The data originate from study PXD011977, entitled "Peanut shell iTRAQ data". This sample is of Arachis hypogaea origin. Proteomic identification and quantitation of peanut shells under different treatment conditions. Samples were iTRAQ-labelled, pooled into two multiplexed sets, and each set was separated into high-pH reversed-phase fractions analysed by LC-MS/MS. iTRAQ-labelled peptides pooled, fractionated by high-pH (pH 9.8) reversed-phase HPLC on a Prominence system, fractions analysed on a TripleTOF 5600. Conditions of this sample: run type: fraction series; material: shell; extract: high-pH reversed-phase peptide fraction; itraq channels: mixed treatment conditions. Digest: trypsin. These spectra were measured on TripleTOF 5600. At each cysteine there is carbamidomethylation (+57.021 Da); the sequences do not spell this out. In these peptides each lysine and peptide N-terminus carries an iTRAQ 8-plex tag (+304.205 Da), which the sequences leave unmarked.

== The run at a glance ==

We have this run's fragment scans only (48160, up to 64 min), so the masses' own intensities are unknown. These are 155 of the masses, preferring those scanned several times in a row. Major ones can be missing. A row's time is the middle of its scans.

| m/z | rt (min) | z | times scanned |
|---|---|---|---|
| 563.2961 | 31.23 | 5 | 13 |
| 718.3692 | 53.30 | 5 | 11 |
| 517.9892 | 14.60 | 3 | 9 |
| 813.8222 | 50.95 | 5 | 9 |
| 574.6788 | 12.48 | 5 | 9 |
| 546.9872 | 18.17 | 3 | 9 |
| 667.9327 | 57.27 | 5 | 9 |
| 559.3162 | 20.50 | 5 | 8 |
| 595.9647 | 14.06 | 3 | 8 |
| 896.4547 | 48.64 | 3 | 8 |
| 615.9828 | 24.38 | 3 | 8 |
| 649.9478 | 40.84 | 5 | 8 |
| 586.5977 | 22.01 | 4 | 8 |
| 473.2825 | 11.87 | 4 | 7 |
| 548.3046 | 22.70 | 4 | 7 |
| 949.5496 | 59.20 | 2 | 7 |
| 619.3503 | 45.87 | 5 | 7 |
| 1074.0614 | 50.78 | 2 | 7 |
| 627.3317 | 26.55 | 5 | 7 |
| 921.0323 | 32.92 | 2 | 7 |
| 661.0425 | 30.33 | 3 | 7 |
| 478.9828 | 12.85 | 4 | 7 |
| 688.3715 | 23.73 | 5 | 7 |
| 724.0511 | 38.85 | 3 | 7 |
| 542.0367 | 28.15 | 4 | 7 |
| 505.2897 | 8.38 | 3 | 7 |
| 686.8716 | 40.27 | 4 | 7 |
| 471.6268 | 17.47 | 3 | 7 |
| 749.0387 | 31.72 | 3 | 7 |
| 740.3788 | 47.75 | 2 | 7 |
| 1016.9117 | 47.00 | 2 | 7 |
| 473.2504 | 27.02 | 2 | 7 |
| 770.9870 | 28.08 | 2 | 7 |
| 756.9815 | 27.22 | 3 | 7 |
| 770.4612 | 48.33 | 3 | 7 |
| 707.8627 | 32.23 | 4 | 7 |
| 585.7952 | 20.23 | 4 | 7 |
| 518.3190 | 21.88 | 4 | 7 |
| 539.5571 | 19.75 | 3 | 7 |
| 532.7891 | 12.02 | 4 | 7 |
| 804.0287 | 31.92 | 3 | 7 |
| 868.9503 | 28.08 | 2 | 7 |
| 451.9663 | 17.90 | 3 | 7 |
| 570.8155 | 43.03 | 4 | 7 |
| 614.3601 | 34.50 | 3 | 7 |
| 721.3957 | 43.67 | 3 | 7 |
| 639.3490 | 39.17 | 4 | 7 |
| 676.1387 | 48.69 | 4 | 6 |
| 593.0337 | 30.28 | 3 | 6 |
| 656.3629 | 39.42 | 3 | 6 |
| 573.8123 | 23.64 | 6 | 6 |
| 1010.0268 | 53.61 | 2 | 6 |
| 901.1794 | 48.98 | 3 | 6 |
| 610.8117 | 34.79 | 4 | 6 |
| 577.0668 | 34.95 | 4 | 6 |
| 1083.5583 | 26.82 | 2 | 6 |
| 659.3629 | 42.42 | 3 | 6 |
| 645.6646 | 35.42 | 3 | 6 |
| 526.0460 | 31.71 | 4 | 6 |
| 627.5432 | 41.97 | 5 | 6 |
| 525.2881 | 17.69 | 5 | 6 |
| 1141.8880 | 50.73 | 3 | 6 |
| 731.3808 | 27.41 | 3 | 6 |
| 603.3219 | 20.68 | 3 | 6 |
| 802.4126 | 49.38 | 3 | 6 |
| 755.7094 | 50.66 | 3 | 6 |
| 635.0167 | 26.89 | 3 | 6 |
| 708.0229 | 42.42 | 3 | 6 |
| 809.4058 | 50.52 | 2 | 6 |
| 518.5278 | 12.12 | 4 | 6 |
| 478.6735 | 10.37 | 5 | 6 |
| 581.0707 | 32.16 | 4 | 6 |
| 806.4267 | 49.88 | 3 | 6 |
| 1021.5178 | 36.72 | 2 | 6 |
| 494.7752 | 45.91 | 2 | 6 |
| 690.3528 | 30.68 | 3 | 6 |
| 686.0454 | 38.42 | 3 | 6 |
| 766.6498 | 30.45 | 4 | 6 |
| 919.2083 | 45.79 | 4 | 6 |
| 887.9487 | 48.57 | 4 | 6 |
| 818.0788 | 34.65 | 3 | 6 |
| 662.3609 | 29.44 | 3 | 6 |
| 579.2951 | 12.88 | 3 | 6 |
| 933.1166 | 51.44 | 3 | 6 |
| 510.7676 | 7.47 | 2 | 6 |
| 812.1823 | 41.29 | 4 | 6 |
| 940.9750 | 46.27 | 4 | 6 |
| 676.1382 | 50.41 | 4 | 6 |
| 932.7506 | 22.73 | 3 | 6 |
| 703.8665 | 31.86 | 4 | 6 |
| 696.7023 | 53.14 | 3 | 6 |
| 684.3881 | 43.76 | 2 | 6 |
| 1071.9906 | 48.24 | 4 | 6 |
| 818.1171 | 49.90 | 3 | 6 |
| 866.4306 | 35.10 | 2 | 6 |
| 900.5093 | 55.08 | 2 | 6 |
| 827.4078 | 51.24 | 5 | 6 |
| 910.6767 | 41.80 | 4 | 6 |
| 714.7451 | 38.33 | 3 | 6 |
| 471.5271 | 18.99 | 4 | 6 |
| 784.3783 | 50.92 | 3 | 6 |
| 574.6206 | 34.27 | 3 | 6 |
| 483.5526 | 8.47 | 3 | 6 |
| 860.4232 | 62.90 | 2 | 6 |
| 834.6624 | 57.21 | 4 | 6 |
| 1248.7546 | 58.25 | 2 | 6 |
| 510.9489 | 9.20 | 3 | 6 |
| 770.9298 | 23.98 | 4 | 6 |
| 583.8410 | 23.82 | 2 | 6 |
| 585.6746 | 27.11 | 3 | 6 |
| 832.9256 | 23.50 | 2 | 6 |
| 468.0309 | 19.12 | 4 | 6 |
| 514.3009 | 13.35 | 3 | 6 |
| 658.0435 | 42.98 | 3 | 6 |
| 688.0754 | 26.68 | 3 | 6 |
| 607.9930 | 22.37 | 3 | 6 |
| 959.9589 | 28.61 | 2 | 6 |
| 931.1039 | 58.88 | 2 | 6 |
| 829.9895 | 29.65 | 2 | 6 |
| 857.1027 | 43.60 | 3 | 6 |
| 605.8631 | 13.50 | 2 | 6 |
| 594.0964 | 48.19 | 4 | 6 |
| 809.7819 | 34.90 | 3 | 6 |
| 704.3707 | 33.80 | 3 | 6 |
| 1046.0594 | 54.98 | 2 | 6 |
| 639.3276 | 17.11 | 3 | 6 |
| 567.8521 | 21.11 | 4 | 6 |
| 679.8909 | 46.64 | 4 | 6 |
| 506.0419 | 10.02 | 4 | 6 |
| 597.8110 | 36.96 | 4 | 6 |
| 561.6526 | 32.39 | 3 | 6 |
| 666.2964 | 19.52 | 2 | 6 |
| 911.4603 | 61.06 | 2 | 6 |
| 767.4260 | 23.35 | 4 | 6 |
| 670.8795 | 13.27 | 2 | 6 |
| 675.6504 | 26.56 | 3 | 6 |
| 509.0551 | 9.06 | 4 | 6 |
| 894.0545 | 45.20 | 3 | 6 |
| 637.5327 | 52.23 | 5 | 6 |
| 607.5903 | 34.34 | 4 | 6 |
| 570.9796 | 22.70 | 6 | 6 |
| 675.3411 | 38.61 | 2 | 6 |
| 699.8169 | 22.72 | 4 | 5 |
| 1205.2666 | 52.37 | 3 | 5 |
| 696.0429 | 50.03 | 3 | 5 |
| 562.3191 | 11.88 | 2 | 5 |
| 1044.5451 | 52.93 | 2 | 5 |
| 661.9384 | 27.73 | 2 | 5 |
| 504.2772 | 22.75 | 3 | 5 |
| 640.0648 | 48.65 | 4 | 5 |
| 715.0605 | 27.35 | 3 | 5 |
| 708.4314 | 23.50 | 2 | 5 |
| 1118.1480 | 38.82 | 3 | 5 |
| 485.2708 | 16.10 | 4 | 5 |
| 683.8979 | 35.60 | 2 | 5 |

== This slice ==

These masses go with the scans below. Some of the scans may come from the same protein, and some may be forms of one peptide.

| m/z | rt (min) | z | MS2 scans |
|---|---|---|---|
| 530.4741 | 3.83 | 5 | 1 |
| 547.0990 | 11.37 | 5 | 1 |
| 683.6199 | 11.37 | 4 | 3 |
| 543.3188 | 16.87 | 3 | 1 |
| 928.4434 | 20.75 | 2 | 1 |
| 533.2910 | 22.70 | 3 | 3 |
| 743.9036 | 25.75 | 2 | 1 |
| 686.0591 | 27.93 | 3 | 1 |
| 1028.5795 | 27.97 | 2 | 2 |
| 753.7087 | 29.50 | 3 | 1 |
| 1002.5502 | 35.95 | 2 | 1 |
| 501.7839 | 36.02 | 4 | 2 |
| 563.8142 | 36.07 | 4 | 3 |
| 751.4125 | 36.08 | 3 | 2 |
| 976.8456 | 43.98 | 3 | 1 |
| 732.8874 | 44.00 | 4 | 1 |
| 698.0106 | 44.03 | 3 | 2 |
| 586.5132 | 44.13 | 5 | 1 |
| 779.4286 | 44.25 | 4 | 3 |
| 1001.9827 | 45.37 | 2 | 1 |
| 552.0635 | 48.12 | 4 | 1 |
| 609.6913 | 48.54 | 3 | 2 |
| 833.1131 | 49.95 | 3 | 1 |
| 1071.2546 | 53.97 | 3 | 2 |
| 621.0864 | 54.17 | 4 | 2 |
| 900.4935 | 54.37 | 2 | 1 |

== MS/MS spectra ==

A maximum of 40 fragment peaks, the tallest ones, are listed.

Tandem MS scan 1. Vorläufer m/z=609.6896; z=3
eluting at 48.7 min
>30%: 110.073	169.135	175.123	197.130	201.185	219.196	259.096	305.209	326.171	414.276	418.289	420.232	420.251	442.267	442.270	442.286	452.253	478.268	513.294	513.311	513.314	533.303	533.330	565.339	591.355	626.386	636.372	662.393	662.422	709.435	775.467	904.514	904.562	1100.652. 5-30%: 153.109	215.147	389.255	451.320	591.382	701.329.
Leading candidate: HALTPVELALGFVR (99%)
Annotated peaks:
* 110.07 = imm. H
* 305.21 = cleaved tag
* 414.28 = a_1+
* 442.27 = b_1+
* 478.27 = y_4+
* 513.31 = b_2+
* 591.36 = y_5+
* 626.39 = b_3+
* 662.39 = y_6+
* 709.44 = b_4-H2O+
* 775.47 = y_7+
* 904.51 = y_8+
* 1100.65 = y_10+

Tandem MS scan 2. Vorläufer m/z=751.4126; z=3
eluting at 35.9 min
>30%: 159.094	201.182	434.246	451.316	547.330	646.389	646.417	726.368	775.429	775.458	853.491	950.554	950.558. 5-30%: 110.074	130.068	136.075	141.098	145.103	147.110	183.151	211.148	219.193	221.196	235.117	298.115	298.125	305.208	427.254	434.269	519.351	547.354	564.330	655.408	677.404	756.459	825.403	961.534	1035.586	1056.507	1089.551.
Leading candidate: ELVEWQVNPPTGFK (99%)
Annotated peaks:
* 159.09 = imm. W
* 427.25 = y_5++
* 451.32 = y_1+
* 519.35 = a_2+
* 547.33 = b_2+
* 646.42 = b_3+
* 655.41 = y_3+
* 756.46 = y_4+
* 775.46 = b_4+
* 950.56 = y_6+
* 961.53 = b_5+

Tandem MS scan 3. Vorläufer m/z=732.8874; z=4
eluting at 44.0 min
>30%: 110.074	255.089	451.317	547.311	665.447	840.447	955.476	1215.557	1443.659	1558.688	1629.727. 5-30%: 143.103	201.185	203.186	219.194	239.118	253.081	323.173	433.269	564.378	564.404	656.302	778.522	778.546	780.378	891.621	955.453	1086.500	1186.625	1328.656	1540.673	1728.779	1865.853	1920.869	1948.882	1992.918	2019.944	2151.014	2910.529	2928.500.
Leading candidate: RYTDDMELDDAVHTAILTLK (99%)
Annotated peaks:
* 110.07 = imm. H
* 451.32 = y_1+
* 564.40 = y_2+
* 656.30 = b_14+++
* 665.45 = y_3+
* 778.52 = y_4+
* 840.45 = b_4+
* 891.62 = y_5+
* 955.48 = b_5+
* 1086.50 = b_6+
* 1215.56 = b_7+
* 1328.66 = b_8+
* 1443.66 = b_9+
* 1540.67 = b_10-H2O+
* 1558.69 = b_10+
* 1629.73 = b_11+
* 1728.78 = b_12+
* 1865.85 = b_13+
* 1948.88 = b_14-H2O+
* 2019.94 = b_15-H2O+
* 2151.01 = b_16+

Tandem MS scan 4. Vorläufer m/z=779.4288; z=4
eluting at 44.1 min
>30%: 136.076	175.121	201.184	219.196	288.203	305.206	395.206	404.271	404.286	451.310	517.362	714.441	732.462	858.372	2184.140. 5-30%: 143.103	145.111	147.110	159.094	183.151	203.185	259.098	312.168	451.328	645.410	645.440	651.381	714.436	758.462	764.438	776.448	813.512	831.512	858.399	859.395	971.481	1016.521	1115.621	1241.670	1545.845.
Leading candidate: VLQSVVPIKDEEVVLGQYDGYR (90%)
Annotated peaks:
* 136.08 = imm. Y
* 175.12 = y_1+
* 395.21 = y_3+
* 404.29 = b_1+
* 517.36 = b_2+
* 714.44 = b_4-H2O+
* 732.46 = b_4+
* 813.51 = b_5-H2O+
* 831.51 = b_5+
* 858.37 = y_7+
* 971.48 = y_8+

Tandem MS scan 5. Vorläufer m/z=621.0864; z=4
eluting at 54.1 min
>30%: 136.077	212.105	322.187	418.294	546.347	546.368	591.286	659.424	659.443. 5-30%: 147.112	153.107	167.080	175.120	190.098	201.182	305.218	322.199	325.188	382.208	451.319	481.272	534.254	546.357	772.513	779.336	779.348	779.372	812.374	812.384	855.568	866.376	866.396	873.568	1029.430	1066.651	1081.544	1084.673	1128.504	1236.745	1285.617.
Leading candidate: IQLLTPNIGVVYSGMGPDFR (99%)
Annotated peaks:
* 136.08 = imm. Y
* 175.12 = y_1+
* 322.19 = y_2+
* 325.19 = int(PNI)
* 382.21 = int(PNIG)
* 418.29 = b_1+
* 481.27 = int(PNIGV)
* 546.36 = b_2+
* 591.29 = y_5+
* 659.44 = b_3+
* 772.51 = b_4+
* 779.35 = y_7+
* 855.57 = b_5-H2O+
* 866.38 = y_8+
* 873.57 = b_5+
* 1029.43 = y_9+
* 1066.65 = b_7-H2O+
* 1084.67 = b_7+
* 1128.50 = y_10+
* 1236.75 = b_9-H2O+

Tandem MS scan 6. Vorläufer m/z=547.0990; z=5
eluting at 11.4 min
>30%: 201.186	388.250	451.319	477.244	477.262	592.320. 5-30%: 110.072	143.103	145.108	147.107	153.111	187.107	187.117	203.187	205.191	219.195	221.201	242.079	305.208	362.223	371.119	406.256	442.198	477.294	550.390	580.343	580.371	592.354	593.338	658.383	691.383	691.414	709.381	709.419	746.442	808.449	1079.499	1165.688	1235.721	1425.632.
Leading candidate: TADVEGSDVAQNKVEEK (90%)
Annotated peaks:
* 305.21 = cleaved tag
* 406.26 = b_1+
* 451.32 = y_1+
* 477.29 = b_2+
* 580.37 = y_2+
* 592.32 = b_3+
* 691.38 = b_4+
* 746.44 = int(AQNK)
* 1079.50 = b_8+

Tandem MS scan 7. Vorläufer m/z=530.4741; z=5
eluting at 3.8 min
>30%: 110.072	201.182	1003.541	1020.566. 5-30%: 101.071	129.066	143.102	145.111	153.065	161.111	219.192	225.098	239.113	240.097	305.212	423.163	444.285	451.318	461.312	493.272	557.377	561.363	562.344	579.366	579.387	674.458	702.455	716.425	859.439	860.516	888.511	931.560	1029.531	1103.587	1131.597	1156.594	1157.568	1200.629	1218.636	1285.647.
Leading candidate: RLQGEDQSQQQQDSHQK (99%)
Annotated peaks:
* 101.07 = imm. Q
* 110.07 = imm. H
* 225.10 = int(SH)
* 305.21 = cleaved tag
* 451.32 = y_1+
* 461.31 = b_1+
* 493.27 = b_6-H2O++
* 557.38 = b_2-NH3+
* 561.36 = y_2-H2O+
* 562.34 = y_2-NH3+
* 579.39 = y_2+
* 674.46 = a_3+
* 702.46 = b_3+
* 716.43 = y_3+
* 888.51 = b_5+
* 1003.54 = b_6+
* 1029.53 = y_6-NH3+
* 1131.60 = b_7+
* 1156.59 = y_7-H2O+
* 1157.57 = y_7-NH3+
* 1200.63 = b_8-H2O+
* 1218.64 = b_8+
* 1285.65 = y_8-NH3+

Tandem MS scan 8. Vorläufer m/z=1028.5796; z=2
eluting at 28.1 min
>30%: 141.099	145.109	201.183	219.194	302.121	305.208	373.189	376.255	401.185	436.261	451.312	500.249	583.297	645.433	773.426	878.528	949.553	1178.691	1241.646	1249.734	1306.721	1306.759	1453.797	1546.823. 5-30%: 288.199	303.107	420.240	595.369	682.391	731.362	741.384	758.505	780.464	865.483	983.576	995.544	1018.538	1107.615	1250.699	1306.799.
Leading candidate: ATGALFLEAPVSGSK (90%)
Annotated peaks:
* 305.21 = cleaved tag
* 376.26 = b_1+
* 451.31 = y_1+
* 595.37 = y_3+
* 682.39 = y_4+
* 878.53 = y_6+
* 949.55 = y_7+
* 1107.62 = b_8+
* 1178.69 = b_9+

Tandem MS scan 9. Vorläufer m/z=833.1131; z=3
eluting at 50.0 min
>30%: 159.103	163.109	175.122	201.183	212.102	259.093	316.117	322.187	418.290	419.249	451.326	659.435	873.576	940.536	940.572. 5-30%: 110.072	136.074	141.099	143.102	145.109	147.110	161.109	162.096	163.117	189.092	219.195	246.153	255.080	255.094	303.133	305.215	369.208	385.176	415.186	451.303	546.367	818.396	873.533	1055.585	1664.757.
Against scan 5, this peptide measures about 16.00 Da heavier. Recurring here: scan 5's b_1+, b_3+, b_5+ and y_2+.
Leading candidate: IQLLTPNIGVVYSGM(+15.99)GPDFR (60%)
Annotated peaks:
* 136.07 = imm. Y
* 305.22 = cleaved tag
* 322.19 = y_2+
* 418.29 = b_1+
* 659.44 = b_3+
* 873.58 = b_5+

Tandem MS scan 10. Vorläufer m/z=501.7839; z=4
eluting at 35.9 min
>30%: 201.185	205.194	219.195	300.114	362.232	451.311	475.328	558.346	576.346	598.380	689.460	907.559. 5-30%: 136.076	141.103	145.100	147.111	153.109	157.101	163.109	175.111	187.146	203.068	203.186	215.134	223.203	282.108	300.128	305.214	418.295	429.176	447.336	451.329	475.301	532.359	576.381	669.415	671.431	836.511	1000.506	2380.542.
Leading candidate: GLTIFAPSDEAFK (99%)
Annotated peaks:
* 282.11 = int(PSD-H2O)
* 300.11 = int(PSD)
* 362.23 = b_1+
* 451.31 = y_1+
* 558.35 = b_3-H2O+
* 598.38 = y_2+
* 669.42 = y_3+
* 671.43 = b_4-H2O+
* 689.46 = b_4+
* 836.51 = b_5+
* 907.56 = b_6+
* 1000.51 = y_6+

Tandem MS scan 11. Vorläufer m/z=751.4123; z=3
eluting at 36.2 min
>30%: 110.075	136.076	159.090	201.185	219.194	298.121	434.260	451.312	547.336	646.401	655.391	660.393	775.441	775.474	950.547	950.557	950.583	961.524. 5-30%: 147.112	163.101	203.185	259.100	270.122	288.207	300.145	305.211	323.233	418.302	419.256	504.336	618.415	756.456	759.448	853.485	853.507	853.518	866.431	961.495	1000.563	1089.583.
The same precursor as scan 2 and at about the same time. Shared peaks include scan 2's b_2+, b_4+, b_5+, y_1+, y_4+ and y_6+.
Leading candidate: ELVEWQVNPPTGFK (99%)
Annotated peaks:
* 159.09 = imm. W
* 305.21 = cleaved tag
* 434.26 = b_1+
* 451.31 = y_1+
* 547.34 = b_2+
* 618.42 = a_3+
* 646.40 = b_3+
* 756.46 = y_4+
* 775.44 = b_4+
* 853.51 = y_5+
* 950.56 = y_6+
* 961.52 = b_5+
* 1089.58 = b_6+

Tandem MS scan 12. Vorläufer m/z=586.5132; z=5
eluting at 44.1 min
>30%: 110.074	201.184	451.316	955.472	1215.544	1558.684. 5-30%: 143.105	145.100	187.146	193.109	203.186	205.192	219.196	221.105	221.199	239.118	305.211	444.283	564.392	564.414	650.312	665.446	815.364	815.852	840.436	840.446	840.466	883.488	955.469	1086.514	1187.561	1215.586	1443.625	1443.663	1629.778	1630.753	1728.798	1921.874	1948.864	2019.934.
Same neutral mass as scan 3, in a different charge state and at about the same time. Shared peaks include scan 3's b_6+, b_7+, b_9+, b_10+, b_12+, y_1+, y_2+ and y_3+.
Leading candidate: RYTDDMELDDAVHTAILTLK (99%)
Annotated peaks:
* 110.07 = imm. H
* 305.21 = cleaved tag
* 451.32 = y_1+
* 564.39 = y_2+
* 665.45 = y_3+
* 815.36 = b_11++
* 840.45 = b_4+
* 955.47 = b_5+
* 1086.51 = b_6+
* 1187.56 = a_7+
* 1215.54 = b_7+
* 1443.66 = b_9+
* 1558.68 = b_10+
* 1728.80 = b_12+
* 1948.86 = b_14-H2O+
* 2019.93 = b_15-H2O+

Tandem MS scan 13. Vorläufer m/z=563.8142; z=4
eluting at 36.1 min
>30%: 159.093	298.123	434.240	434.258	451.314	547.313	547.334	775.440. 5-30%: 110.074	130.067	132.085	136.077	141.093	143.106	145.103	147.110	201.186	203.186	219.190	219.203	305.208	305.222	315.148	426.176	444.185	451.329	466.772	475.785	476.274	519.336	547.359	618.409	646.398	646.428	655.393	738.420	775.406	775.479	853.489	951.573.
Same neutral mass as scan 2, at another charge and at about the same time. The peaks in common include scan 2's b_2+, b_4+, y_1+ and y_3+.
Leading candidate: ELVEWQVNPPTGFK (90%)
Annotated peaks:
* 159.09 = imm. W
* 305.21 = cleaved tag
* 426.18 = int(EWQ-H2O)
* 434.26 = b_1+
* 444.19 = int(EWQ)
* 451.31 = y_1+
* 466.77 = y_6-H2O++
* 475.79 = y_6++
* 519.34 = a_2+
* 547.33 = b_2+
* 618.41 = a_3+
* 646.40 = b_3+
* 655.39 = y_3+
* 775.44 = b_4+
* 853.49 = y_5+

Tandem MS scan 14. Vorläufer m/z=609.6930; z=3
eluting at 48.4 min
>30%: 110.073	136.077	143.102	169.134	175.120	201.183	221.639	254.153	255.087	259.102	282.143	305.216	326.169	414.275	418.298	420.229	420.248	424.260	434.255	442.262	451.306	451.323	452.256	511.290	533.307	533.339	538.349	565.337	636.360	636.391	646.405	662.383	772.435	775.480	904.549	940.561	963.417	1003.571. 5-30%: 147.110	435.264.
Leading candidate: HALTPVELALGFVR (60%)
Annotated peaks:
* 110.07 = imm. H
* 175.12 = y_1+
* 221.64 = b_1++
* 414.28 = a_1+
* 775.48 = y_7+

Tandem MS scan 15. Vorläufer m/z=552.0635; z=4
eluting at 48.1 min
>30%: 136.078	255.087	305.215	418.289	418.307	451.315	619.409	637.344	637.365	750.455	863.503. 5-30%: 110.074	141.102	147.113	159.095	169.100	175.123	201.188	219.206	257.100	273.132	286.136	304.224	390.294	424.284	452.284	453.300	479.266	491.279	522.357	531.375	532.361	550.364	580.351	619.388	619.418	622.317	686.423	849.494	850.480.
Leading candidate: FQGLLYSAAMTVPAK (99%)
Annotated peaks:
* 136.08 = imm. Y
* 305.22 = cleaved tag
* 424.28 = a_1+
* 451.32 = y_1+
* 452.28 = b_1+
* 522.36 = y_2+
* 580.35 = b_2+
* 619.41 = y_3+
* 637.37 = b_3+
* 750.46 = b_4+

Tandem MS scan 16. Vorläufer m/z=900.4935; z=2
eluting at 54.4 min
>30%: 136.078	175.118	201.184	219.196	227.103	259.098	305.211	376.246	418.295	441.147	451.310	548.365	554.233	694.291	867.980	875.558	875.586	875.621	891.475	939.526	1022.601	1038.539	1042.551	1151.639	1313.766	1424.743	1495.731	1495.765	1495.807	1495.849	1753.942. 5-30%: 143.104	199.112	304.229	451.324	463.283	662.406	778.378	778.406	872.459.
Leading candidate: ASWEIFTPLLYR (99%)
Annotated peaks:
* 136.08 = imm. Y
* 175.12 = y_1+
* 305.21 = cleaved tag
* 376.25 = b_1+
* 463.28 = b_2+
* 778.41 = b_4+
* 891.48 = b_5+
* 1022.60 = y_8+
* 1038.54 = b_6+
* 1151.64 = y_9+
* 1424.74 = y_11+

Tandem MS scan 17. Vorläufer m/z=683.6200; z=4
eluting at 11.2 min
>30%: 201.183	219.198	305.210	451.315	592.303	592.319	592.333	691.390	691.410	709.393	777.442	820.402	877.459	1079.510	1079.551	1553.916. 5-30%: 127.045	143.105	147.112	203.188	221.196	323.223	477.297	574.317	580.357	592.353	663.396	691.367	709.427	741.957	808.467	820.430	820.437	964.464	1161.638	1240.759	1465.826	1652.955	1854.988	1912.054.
The same neutral mass as scan 6, at another charge and at about the same time. Shared peaks include scan 6's b_2+, b_3+, b_4+, b_8+, y_1+ and y_2+.
Leading candidate: TADVEGSDVAQNKVEEK (99%)
Annotated peaks:
* 305.21 = cleaved tag
* 451.32 = y_1+
* 477.30 = b_2+
* 574.32 = b_3-H2O+
* 580.36 = y_2+
* 592.32 = b_3+
* 663.40 = a_4+
* 691.39 = b_4+
* 709.39 = y_3+
* 777.44 = y_8++
* 808.47 = y_4+
* 820.44 = b_5+
* 877.46 = b_6+
* 1079.51 = b_8+
* 1240.76 = y_5+
* 1465.83 = y_7-NH3+
* 1553.92 = y_8+
* 1652.96 = y_9+
* 1912.05 = y_12+

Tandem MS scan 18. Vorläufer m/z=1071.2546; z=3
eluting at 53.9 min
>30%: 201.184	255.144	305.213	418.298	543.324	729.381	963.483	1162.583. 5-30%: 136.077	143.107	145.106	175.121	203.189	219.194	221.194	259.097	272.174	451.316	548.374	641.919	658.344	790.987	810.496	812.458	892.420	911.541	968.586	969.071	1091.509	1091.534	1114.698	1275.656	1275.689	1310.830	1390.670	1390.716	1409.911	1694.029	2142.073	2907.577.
Leading candidate: LTYKPVVGNLQDIAQAYADSLAPR (99%)
Annotated peaks:
* 136.08 = imm. Y
* 175.12 = y_1+
* 255.14 = y_2-NH3+
* 272.17 = y_2+
* 305.21 = cleaved tag
* 418.30 = b_1+
* 543.32 = y_5+
* 658.34 = y_6+
* 729.38 = y_7+
* 790.99 = b_9++
* 911.54 = b_11++
* 963.48 = y_9+
* 969.07 = b_12++
* 1091.53 = y_10+
* 1114.70 = b_4+
* 1162.58 = y_11+
* 1275.66 = y_12+
* 1310.83 = b_6+
* 1390.72 = y_13+
* 1409.91 = b_7+
* 1694.03 = b_10+

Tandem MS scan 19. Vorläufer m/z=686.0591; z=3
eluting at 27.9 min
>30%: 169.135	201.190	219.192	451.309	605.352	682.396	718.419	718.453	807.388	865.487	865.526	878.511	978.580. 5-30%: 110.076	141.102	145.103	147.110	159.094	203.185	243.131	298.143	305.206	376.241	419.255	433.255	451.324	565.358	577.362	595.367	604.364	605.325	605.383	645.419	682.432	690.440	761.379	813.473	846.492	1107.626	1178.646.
Same neutral mass as scan 8, in a different charge state and at about the same time. Recurring here: that scan's b_8+, y_1+, y_3+, y_4+ and y_6+.
Leading candidate: ATGALFLEAPVSGSK (99%)
Annotated peaks:
* 376.24 = b_1+
* 451.32 = y_1+
* 577.36 = y_3-H2O+
* 595.37 = y_3+
* 605.35 = b_4+
* 682.40 = y_4+
* 690.44 = a_5+
* 718.45 = b_5+
* 865.49 = b_6+
* 878.51 = y_6+
* 978.58 = b_7+
* 1107.63 = b_8+
* 1178.65 = b_9+

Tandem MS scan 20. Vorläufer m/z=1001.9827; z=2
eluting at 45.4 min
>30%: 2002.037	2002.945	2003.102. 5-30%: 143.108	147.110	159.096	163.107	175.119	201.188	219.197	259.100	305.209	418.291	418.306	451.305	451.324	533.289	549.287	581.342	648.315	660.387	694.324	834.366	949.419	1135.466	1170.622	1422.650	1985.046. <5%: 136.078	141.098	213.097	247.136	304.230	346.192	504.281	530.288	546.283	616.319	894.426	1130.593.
Leading candidate: IYSSLWN(+0.98)ADDWATR (30%); or LYSSIWN(+0.98)ADDWATR (30%); or LYSSLWN(+0.98)ADDWATR (30%)
These differ only by I and L, which have the same mass.
Annotated peaks (first sequence):
* 136.08 = imm. Y
* 175.12 = y_1+
* 418.29 = b_1+
* 533.29 = y_4+
* 648.32 = y_5+
* 834.37 = y_7+
* 949.42 = y_8+
* 1135.47 = y_9+
* 1422.65 = y_12+

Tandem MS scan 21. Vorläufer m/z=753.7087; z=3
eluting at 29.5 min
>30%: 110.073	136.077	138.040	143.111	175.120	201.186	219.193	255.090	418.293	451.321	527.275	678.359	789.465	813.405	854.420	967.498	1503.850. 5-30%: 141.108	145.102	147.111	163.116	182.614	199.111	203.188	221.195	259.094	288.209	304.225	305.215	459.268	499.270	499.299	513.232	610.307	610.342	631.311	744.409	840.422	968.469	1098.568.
Leading candidate: NNSGYQMIEQPGAIYLR picked at isotope +1 (55%); or NNSGYQMIEQ(+0.98)PGAIYLR (15%)
Deamidation and a 13C precursor both add about 1 Da.
Annotated peaks (first sequence):
* 136.08 = imm. Y
* 175.12 = y_1+
* 305.22 = cleaved tag
* 459.27 = y_8++
* 789.47 = y_7+
* 840.42 = b_5+

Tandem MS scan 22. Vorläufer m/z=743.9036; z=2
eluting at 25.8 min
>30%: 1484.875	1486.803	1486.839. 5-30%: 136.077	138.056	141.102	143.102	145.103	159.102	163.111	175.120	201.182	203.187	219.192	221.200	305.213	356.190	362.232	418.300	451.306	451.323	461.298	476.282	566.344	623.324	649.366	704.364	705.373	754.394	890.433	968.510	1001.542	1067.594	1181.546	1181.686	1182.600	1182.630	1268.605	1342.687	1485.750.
Leading candidate: GTFVEYIPTR (90%)
Annotated peaks:
* 136.08 = imm. Y
* 175.12 = y_1+
* 305.21 = cleaved tag
* 356.19 = y_3-NH3+
* 362.23 = b_1+
* 649.37 = y_5+
* 1001.54 = b_6+

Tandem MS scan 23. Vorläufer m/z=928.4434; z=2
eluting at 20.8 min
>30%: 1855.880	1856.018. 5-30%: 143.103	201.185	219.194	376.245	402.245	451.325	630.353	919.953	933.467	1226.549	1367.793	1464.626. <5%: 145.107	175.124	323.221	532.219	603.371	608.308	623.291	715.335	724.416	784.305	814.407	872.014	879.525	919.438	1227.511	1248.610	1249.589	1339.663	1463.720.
Leading candidate: SSEWETSDIDAVGR (90%)
Annotated peaks:
* 402.25 = y_4+
* 608.31 = b_3+
* 630.35 = y_6+
* 814.41 = y_8-H2O+
* 919.44 = p-H2O++
* 919.95 = p-NH3++
* 933.47 = y_9+
* 1226.55 = b_8+
* 1248.61 = y_11+

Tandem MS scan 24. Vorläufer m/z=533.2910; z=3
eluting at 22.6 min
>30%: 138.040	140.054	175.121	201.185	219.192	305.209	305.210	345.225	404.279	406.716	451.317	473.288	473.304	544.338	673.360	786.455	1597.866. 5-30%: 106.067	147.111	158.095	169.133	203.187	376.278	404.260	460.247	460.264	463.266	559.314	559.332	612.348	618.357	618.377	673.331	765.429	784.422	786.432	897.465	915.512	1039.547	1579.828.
Leading candidate: YTNELAAERAR (45%)
Annotated peaks:
* 158.10 = y_1-NH3+
* 175.12 = y_1+
* 305.21 = cleaved tag
* 786.46 = y_7+
* 915.51 = y_8+
* 1597.87 = p+

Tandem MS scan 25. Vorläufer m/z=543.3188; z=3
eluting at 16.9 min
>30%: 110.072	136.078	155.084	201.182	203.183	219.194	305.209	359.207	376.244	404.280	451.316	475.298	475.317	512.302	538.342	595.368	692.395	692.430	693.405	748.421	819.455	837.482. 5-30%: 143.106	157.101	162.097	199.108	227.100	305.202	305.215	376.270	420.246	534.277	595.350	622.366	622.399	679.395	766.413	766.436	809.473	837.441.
Leading candidate: VAFGSAVPGSK (99%)
Annotated peaks:
* 305.21 = cleaved tag
* 404.28 = b_1+
* 451.32 = y_1+
* 475.32 = b_2+
* 538.34 = y_2+
* 595.37 = y_3+
* 679.40 = b_4+
* 692.43 = y_4+
* 748.42 = b_5-H2O+
* 766.44 = b_5+
* 809.47 = a_6+
* 819.46 = b_6-H2O+
* 837.48 = b_6+

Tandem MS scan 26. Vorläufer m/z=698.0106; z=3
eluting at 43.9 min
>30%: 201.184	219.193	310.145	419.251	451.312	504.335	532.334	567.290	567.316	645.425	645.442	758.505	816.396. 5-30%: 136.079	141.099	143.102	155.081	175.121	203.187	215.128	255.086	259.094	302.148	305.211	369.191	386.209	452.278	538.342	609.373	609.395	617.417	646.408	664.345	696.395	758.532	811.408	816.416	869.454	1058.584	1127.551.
Leading candidate: FDPFGPPDVPGFEPNR (90%)
Annotated peaks:
* 175.12 = y_1+
* 305.21 = cleaved tag
* 369.19 = y_3-NH3+
* 386.21 = y_3+
* 452.28 = b_1+
* 567.32 = b_2+
* 816.40 = y_7+
* 1127.55 = y_10+

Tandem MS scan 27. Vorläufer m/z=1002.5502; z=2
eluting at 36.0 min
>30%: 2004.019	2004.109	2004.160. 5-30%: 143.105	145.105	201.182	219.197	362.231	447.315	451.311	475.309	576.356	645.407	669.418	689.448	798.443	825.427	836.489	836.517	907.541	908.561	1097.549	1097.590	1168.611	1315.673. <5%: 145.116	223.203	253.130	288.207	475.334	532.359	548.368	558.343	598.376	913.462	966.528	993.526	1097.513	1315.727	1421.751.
The same neutral mass as scan 10, at another charge and at about the same time. The peaks in common include that scan's b_1+, b_4+, b_5+, b_6+, y_1+, y_2+ and y_3+.
Leading candidate: GLTIFAPSDEAFK (99%)
Annotated peaks:
* 362.23 = b_1+
* 447.32 = a_2+
* 451.31 = y_1+
* 475.31 = b_2+
* 548.37 = a_3+
* 558.34 = b_3-H2O+
* 576.36 = b_3+
* 598.38 = y_2+
* 669.42 = y_3+
* 689.45 = b_4+
* 836.52 = b_5+
* 907.54 = b_6+
* 1097.59 = y_7+
* 1168.61 = y_8+
* 1315.67 = y_9+
* 2004.11 = p+

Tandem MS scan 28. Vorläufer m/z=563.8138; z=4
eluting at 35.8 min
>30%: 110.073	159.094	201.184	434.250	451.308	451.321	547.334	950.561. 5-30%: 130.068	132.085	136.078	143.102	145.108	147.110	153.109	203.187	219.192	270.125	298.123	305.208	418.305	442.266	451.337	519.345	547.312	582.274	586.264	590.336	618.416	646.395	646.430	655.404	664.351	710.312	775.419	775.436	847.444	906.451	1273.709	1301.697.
The same precursor as scan 13 and at about the same time. The peaks in common include scan 13's b_1+, b_2+, b_3+, b_4+, y_1+ and y_3+.
Leading candidate: ELVEWQVNPPTGFK (99%)
Annotated peaks:
* 159.09 = imm. W
* 305.21 = cleaved tag
* 434.25 = b_1+
* 451.32 = y_1+
* 519.35 = a_2+
* 547.33 = b_2+
* 618.42 = a_3+
* 646.40 = b_3+
* 655.40 = y_3+
* 775.44 = b_4+
* 950.56 = y_6+
* 1273.71 = y_9-H2O+

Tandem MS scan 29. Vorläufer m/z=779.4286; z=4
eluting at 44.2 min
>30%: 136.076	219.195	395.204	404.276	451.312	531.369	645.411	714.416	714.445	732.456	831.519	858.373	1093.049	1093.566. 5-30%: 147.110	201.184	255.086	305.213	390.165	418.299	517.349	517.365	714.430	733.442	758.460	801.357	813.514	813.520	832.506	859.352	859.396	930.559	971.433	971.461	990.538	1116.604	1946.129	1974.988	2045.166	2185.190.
Same precursor as scan 4 and at about the same time. Shared peaks include scan 4's b_1+, b_2+, b_4+, b_5+, y_3+, y_7+ and y_8+.
Leading candidate: VLQSVVPIKDEEVVLGQYDGYR (90%)
Annotated peaks:
* 136.08 = imm. Y
* 305.21 = cleaved tag
* 395.20 = y_3+
* 404.28 = b_1+
* 517.37 = b_2+
* 714.45 = b_4-H2O+
* 732.46 = b_4+
* 801.36 = y_6+
* 813.51 = b_5-H2O+
* 831.52 = b_5+
* 858.37 = y_7+
* 971.46 = y_8+
* 1946.13 = b_12+
* 1974.99 = y_14+

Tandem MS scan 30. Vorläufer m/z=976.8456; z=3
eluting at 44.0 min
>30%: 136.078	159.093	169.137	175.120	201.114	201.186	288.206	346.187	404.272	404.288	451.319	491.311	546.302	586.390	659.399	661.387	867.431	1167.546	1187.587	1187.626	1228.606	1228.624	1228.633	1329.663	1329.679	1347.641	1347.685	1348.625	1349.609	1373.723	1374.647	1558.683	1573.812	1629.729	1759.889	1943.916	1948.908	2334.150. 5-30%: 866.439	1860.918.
Same neutral mass as scan 3, at another charge and at about the same time. Recurring here: scan 3's b_10+, b_11+ and y_1+.
Leading candidate: RYTDDMELDDAVHTAILTLK (60%)
Annotated peaks:
* 136.08 = imm. Y
* 451.32 = y_1+
* 1558.68 = b_10+
* 1629.73 = b_11+
* 1948.91 = b_14-H2O+

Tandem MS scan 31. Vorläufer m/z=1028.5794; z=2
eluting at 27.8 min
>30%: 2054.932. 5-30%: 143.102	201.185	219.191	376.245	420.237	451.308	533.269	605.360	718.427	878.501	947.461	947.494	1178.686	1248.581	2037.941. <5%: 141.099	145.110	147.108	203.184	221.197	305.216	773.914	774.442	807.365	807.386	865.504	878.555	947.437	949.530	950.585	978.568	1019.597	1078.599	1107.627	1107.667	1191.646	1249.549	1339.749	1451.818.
Same precursor as scan 8 and at about the same time. Recurring here: scan 8's b_1+, b_8+, b_9+ and y_1+.
Leading candidate: ATGALFLEAPVSGSK (90%)
Annotated peaks:
* 376.25 = b_1+
* 451.31 = y_1+
* 605.36 = b_4+
* 718.43 = b_5+
* 865.50 = b_6+
* 978.57 = b_7+
* 1019.60 = p-H2O++
* 1078.60 = y_8+
* 1107.63 = b_8+
* 1178.69 = b_9+
* 1451.82 = y_11+

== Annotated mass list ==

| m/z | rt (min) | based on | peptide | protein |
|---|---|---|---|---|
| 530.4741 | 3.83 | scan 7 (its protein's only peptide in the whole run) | RLQGEDQSQQQQDSHQK | Cupin type-1 domain-containing protein (A0A445CPR0) (rests on one peptide) |
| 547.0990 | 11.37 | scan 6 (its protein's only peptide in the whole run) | TADVEGSDVAQNKVEEK | MBD domain-containing protein (A0A445AW10) (rests on one peptide) |
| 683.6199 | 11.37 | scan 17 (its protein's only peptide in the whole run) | TADVEGSDVAQNKVEEK | MBD domain-containing protein (A0A445AW10) (rests on one peptide) |
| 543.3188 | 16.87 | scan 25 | VAFGSAVPGSK | FAS1 domain-containing protein (A0A445DDZ5) |
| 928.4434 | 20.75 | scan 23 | SSEWETSDIDAVGR | Xyloglucan endotransglucosylase/hydrolase (A0A445AB42) |
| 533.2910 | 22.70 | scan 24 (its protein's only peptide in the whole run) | YTNELAAERAR (only a guess) | CCHC-type domain-containing protein (A0A444X8F4), if the peptide is right (rests on one peptide) |
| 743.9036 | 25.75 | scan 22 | GTFVEYIPTR | Delta(24)-sterol reductase (A0A445A7Z2) |
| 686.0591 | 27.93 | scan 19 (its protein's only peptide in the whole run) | ATGALFLEAPVSGSK | Glyoxylate/succinic semialdehyde reductase (A0A445BUV7) (rests on one peptide) |
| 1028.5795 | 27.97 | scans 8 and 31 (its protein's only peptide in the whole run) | ATGALFLEAPVSGSK | Glyoxylate/succinic semialdehyde reductase (A0A445BUV7) (rests on one peptide) |
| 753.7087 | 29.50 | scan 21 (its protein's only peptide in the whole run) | NNSGYQMIEQPGAIYLR picked at isotope +1 (uncertain) | ycf2, if the peptide is right (rests on one peptide) |
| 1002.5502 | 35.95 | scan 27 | GLTIFAPSDEAFK | FAS1 domain-containing protein (A0A445DDZ5) |
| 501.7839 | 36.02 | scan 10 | GLTIFAPSDEAFK | FAS1 domain-containing protein (A0A445DDZ5) |
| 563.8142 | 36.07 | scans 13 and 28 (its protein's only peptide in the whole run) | ELVEWQVNPPTGFK | E2 ubiquitin-conjugating enzyme (A0A444Z9E4) (rests on one peptide) |
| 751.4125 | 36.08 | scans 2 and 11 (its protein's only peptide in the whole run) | ELVEWQVNPPTGFK | E2 ubiquitin-conjugating enzyme (A0A444Z9E4) (rests on one peptide) |
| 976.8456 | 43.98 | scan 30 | RYTDDMELDDAVHTAILTLK (uncertain) | Proteasome alpha-type subunits domain-containing protein (A0A445CH21), if the peptide is right |
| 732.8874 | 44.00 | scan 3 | RYTDDMELDDAVHTAILTLK | Proteasome alpha-type subunits domain-containing protein (A0A445CH21) |
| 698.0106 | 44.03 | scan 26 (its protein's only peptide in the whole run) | FDPFGPPDVPGFEPNR | PI31 proteasome regulator N-terminal domain-containing protein (A0A445AJK6) (rests on one peptide) |
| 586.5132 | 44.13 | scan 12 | RYTDDMELDDAVHTAILTLK | Proteasome alpha-type subunits domain-containing protein (A0A445CH21) |
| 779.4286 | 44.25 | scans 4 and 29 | VLQSVVPIKDEEVVLGQYDGYR | Glucose-6-phosphate 1-dehydrogenase (A0A445B1Z1) |
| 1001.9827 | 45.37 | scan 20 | IYSSLWN(+0.98)ADDWATR (I or L uncertain) | Xyloglucan endotransglucosylase/hydrolase (A0A445AB42) |
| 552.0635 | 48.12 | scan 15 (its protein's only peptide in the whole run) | FQGLLYSAAMTVPAK | Mitochondrial import inner membrane translocase subunit TIM50 (A0A445EWG9) (rests on one peptide) |
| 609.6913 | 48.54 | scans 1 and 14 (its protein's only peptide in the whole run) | HALTPVELALGFVR | NADP-dependent oxidoreductase domain-containing protein (A0A445AGM3) (rests on one peptide) |
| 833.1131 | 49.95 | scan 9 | IQLLTPNIGVVYSGM(+15.99)GPDFR (uncertain) | Proteasome alpha-type subunits domain-containing protein (A0A445CH21), if the peptide is right |
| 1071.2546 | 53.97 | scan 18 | LTYKPVVGNLQDIAQAYADSLAPR | Delta(24)-sterol reductase (A0A445A7Z2) |
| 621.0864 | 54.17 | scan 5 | IQLLTPNIGVVYSGMGPDFR | Proteasome alpha-type subunits domain-containing protein (A0A445CH21) |
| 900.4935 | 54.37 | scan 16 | ASWEIFTPLLYR | Glucose-6-phosphate 1-dehydrogenase (A0A445B1Z1) |

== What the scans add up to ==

- Scans 3, 5 and 12: 2 peptides of Proteasome alpha-type subunits domain-containing protein (Ahy_A07g036828, A0A445CH21). These scans cover residues 145-164 and 257-276 of its 315 residues. Scans 9 and 30 may belong here too.
- Scans 4, 16 and 29: 2 peptides of Glucose-6-phosphate 1-dehydrogenase (Ahy_A10g047211, A0A445B1Z1). These scans cover residues 643-664 and 797-808 of its 852 residues.
- Scans 10, 25 and 27: 2 peptides of FAS1 domain-containing protein (Ahy_A04g018545, A0A445DDZ5). These scans cover residues 134-144 and 218-230 of its 424 residues.
- Scans 18 and 22: 2 peptides of Delta(24)-sterol reductase (Ahy_B03g067855, A0A445A7Z2). These scans cover residues 237-260 and 326-335 of its 567 residues.
- Scans 20 and 23: 2 peptides of Xyloglucan endotransglucosylase/hydrolase (Ahy_B03g068747, A0A445AB42). These scans cover residues 192-205 and 241-254 of its 288 residues.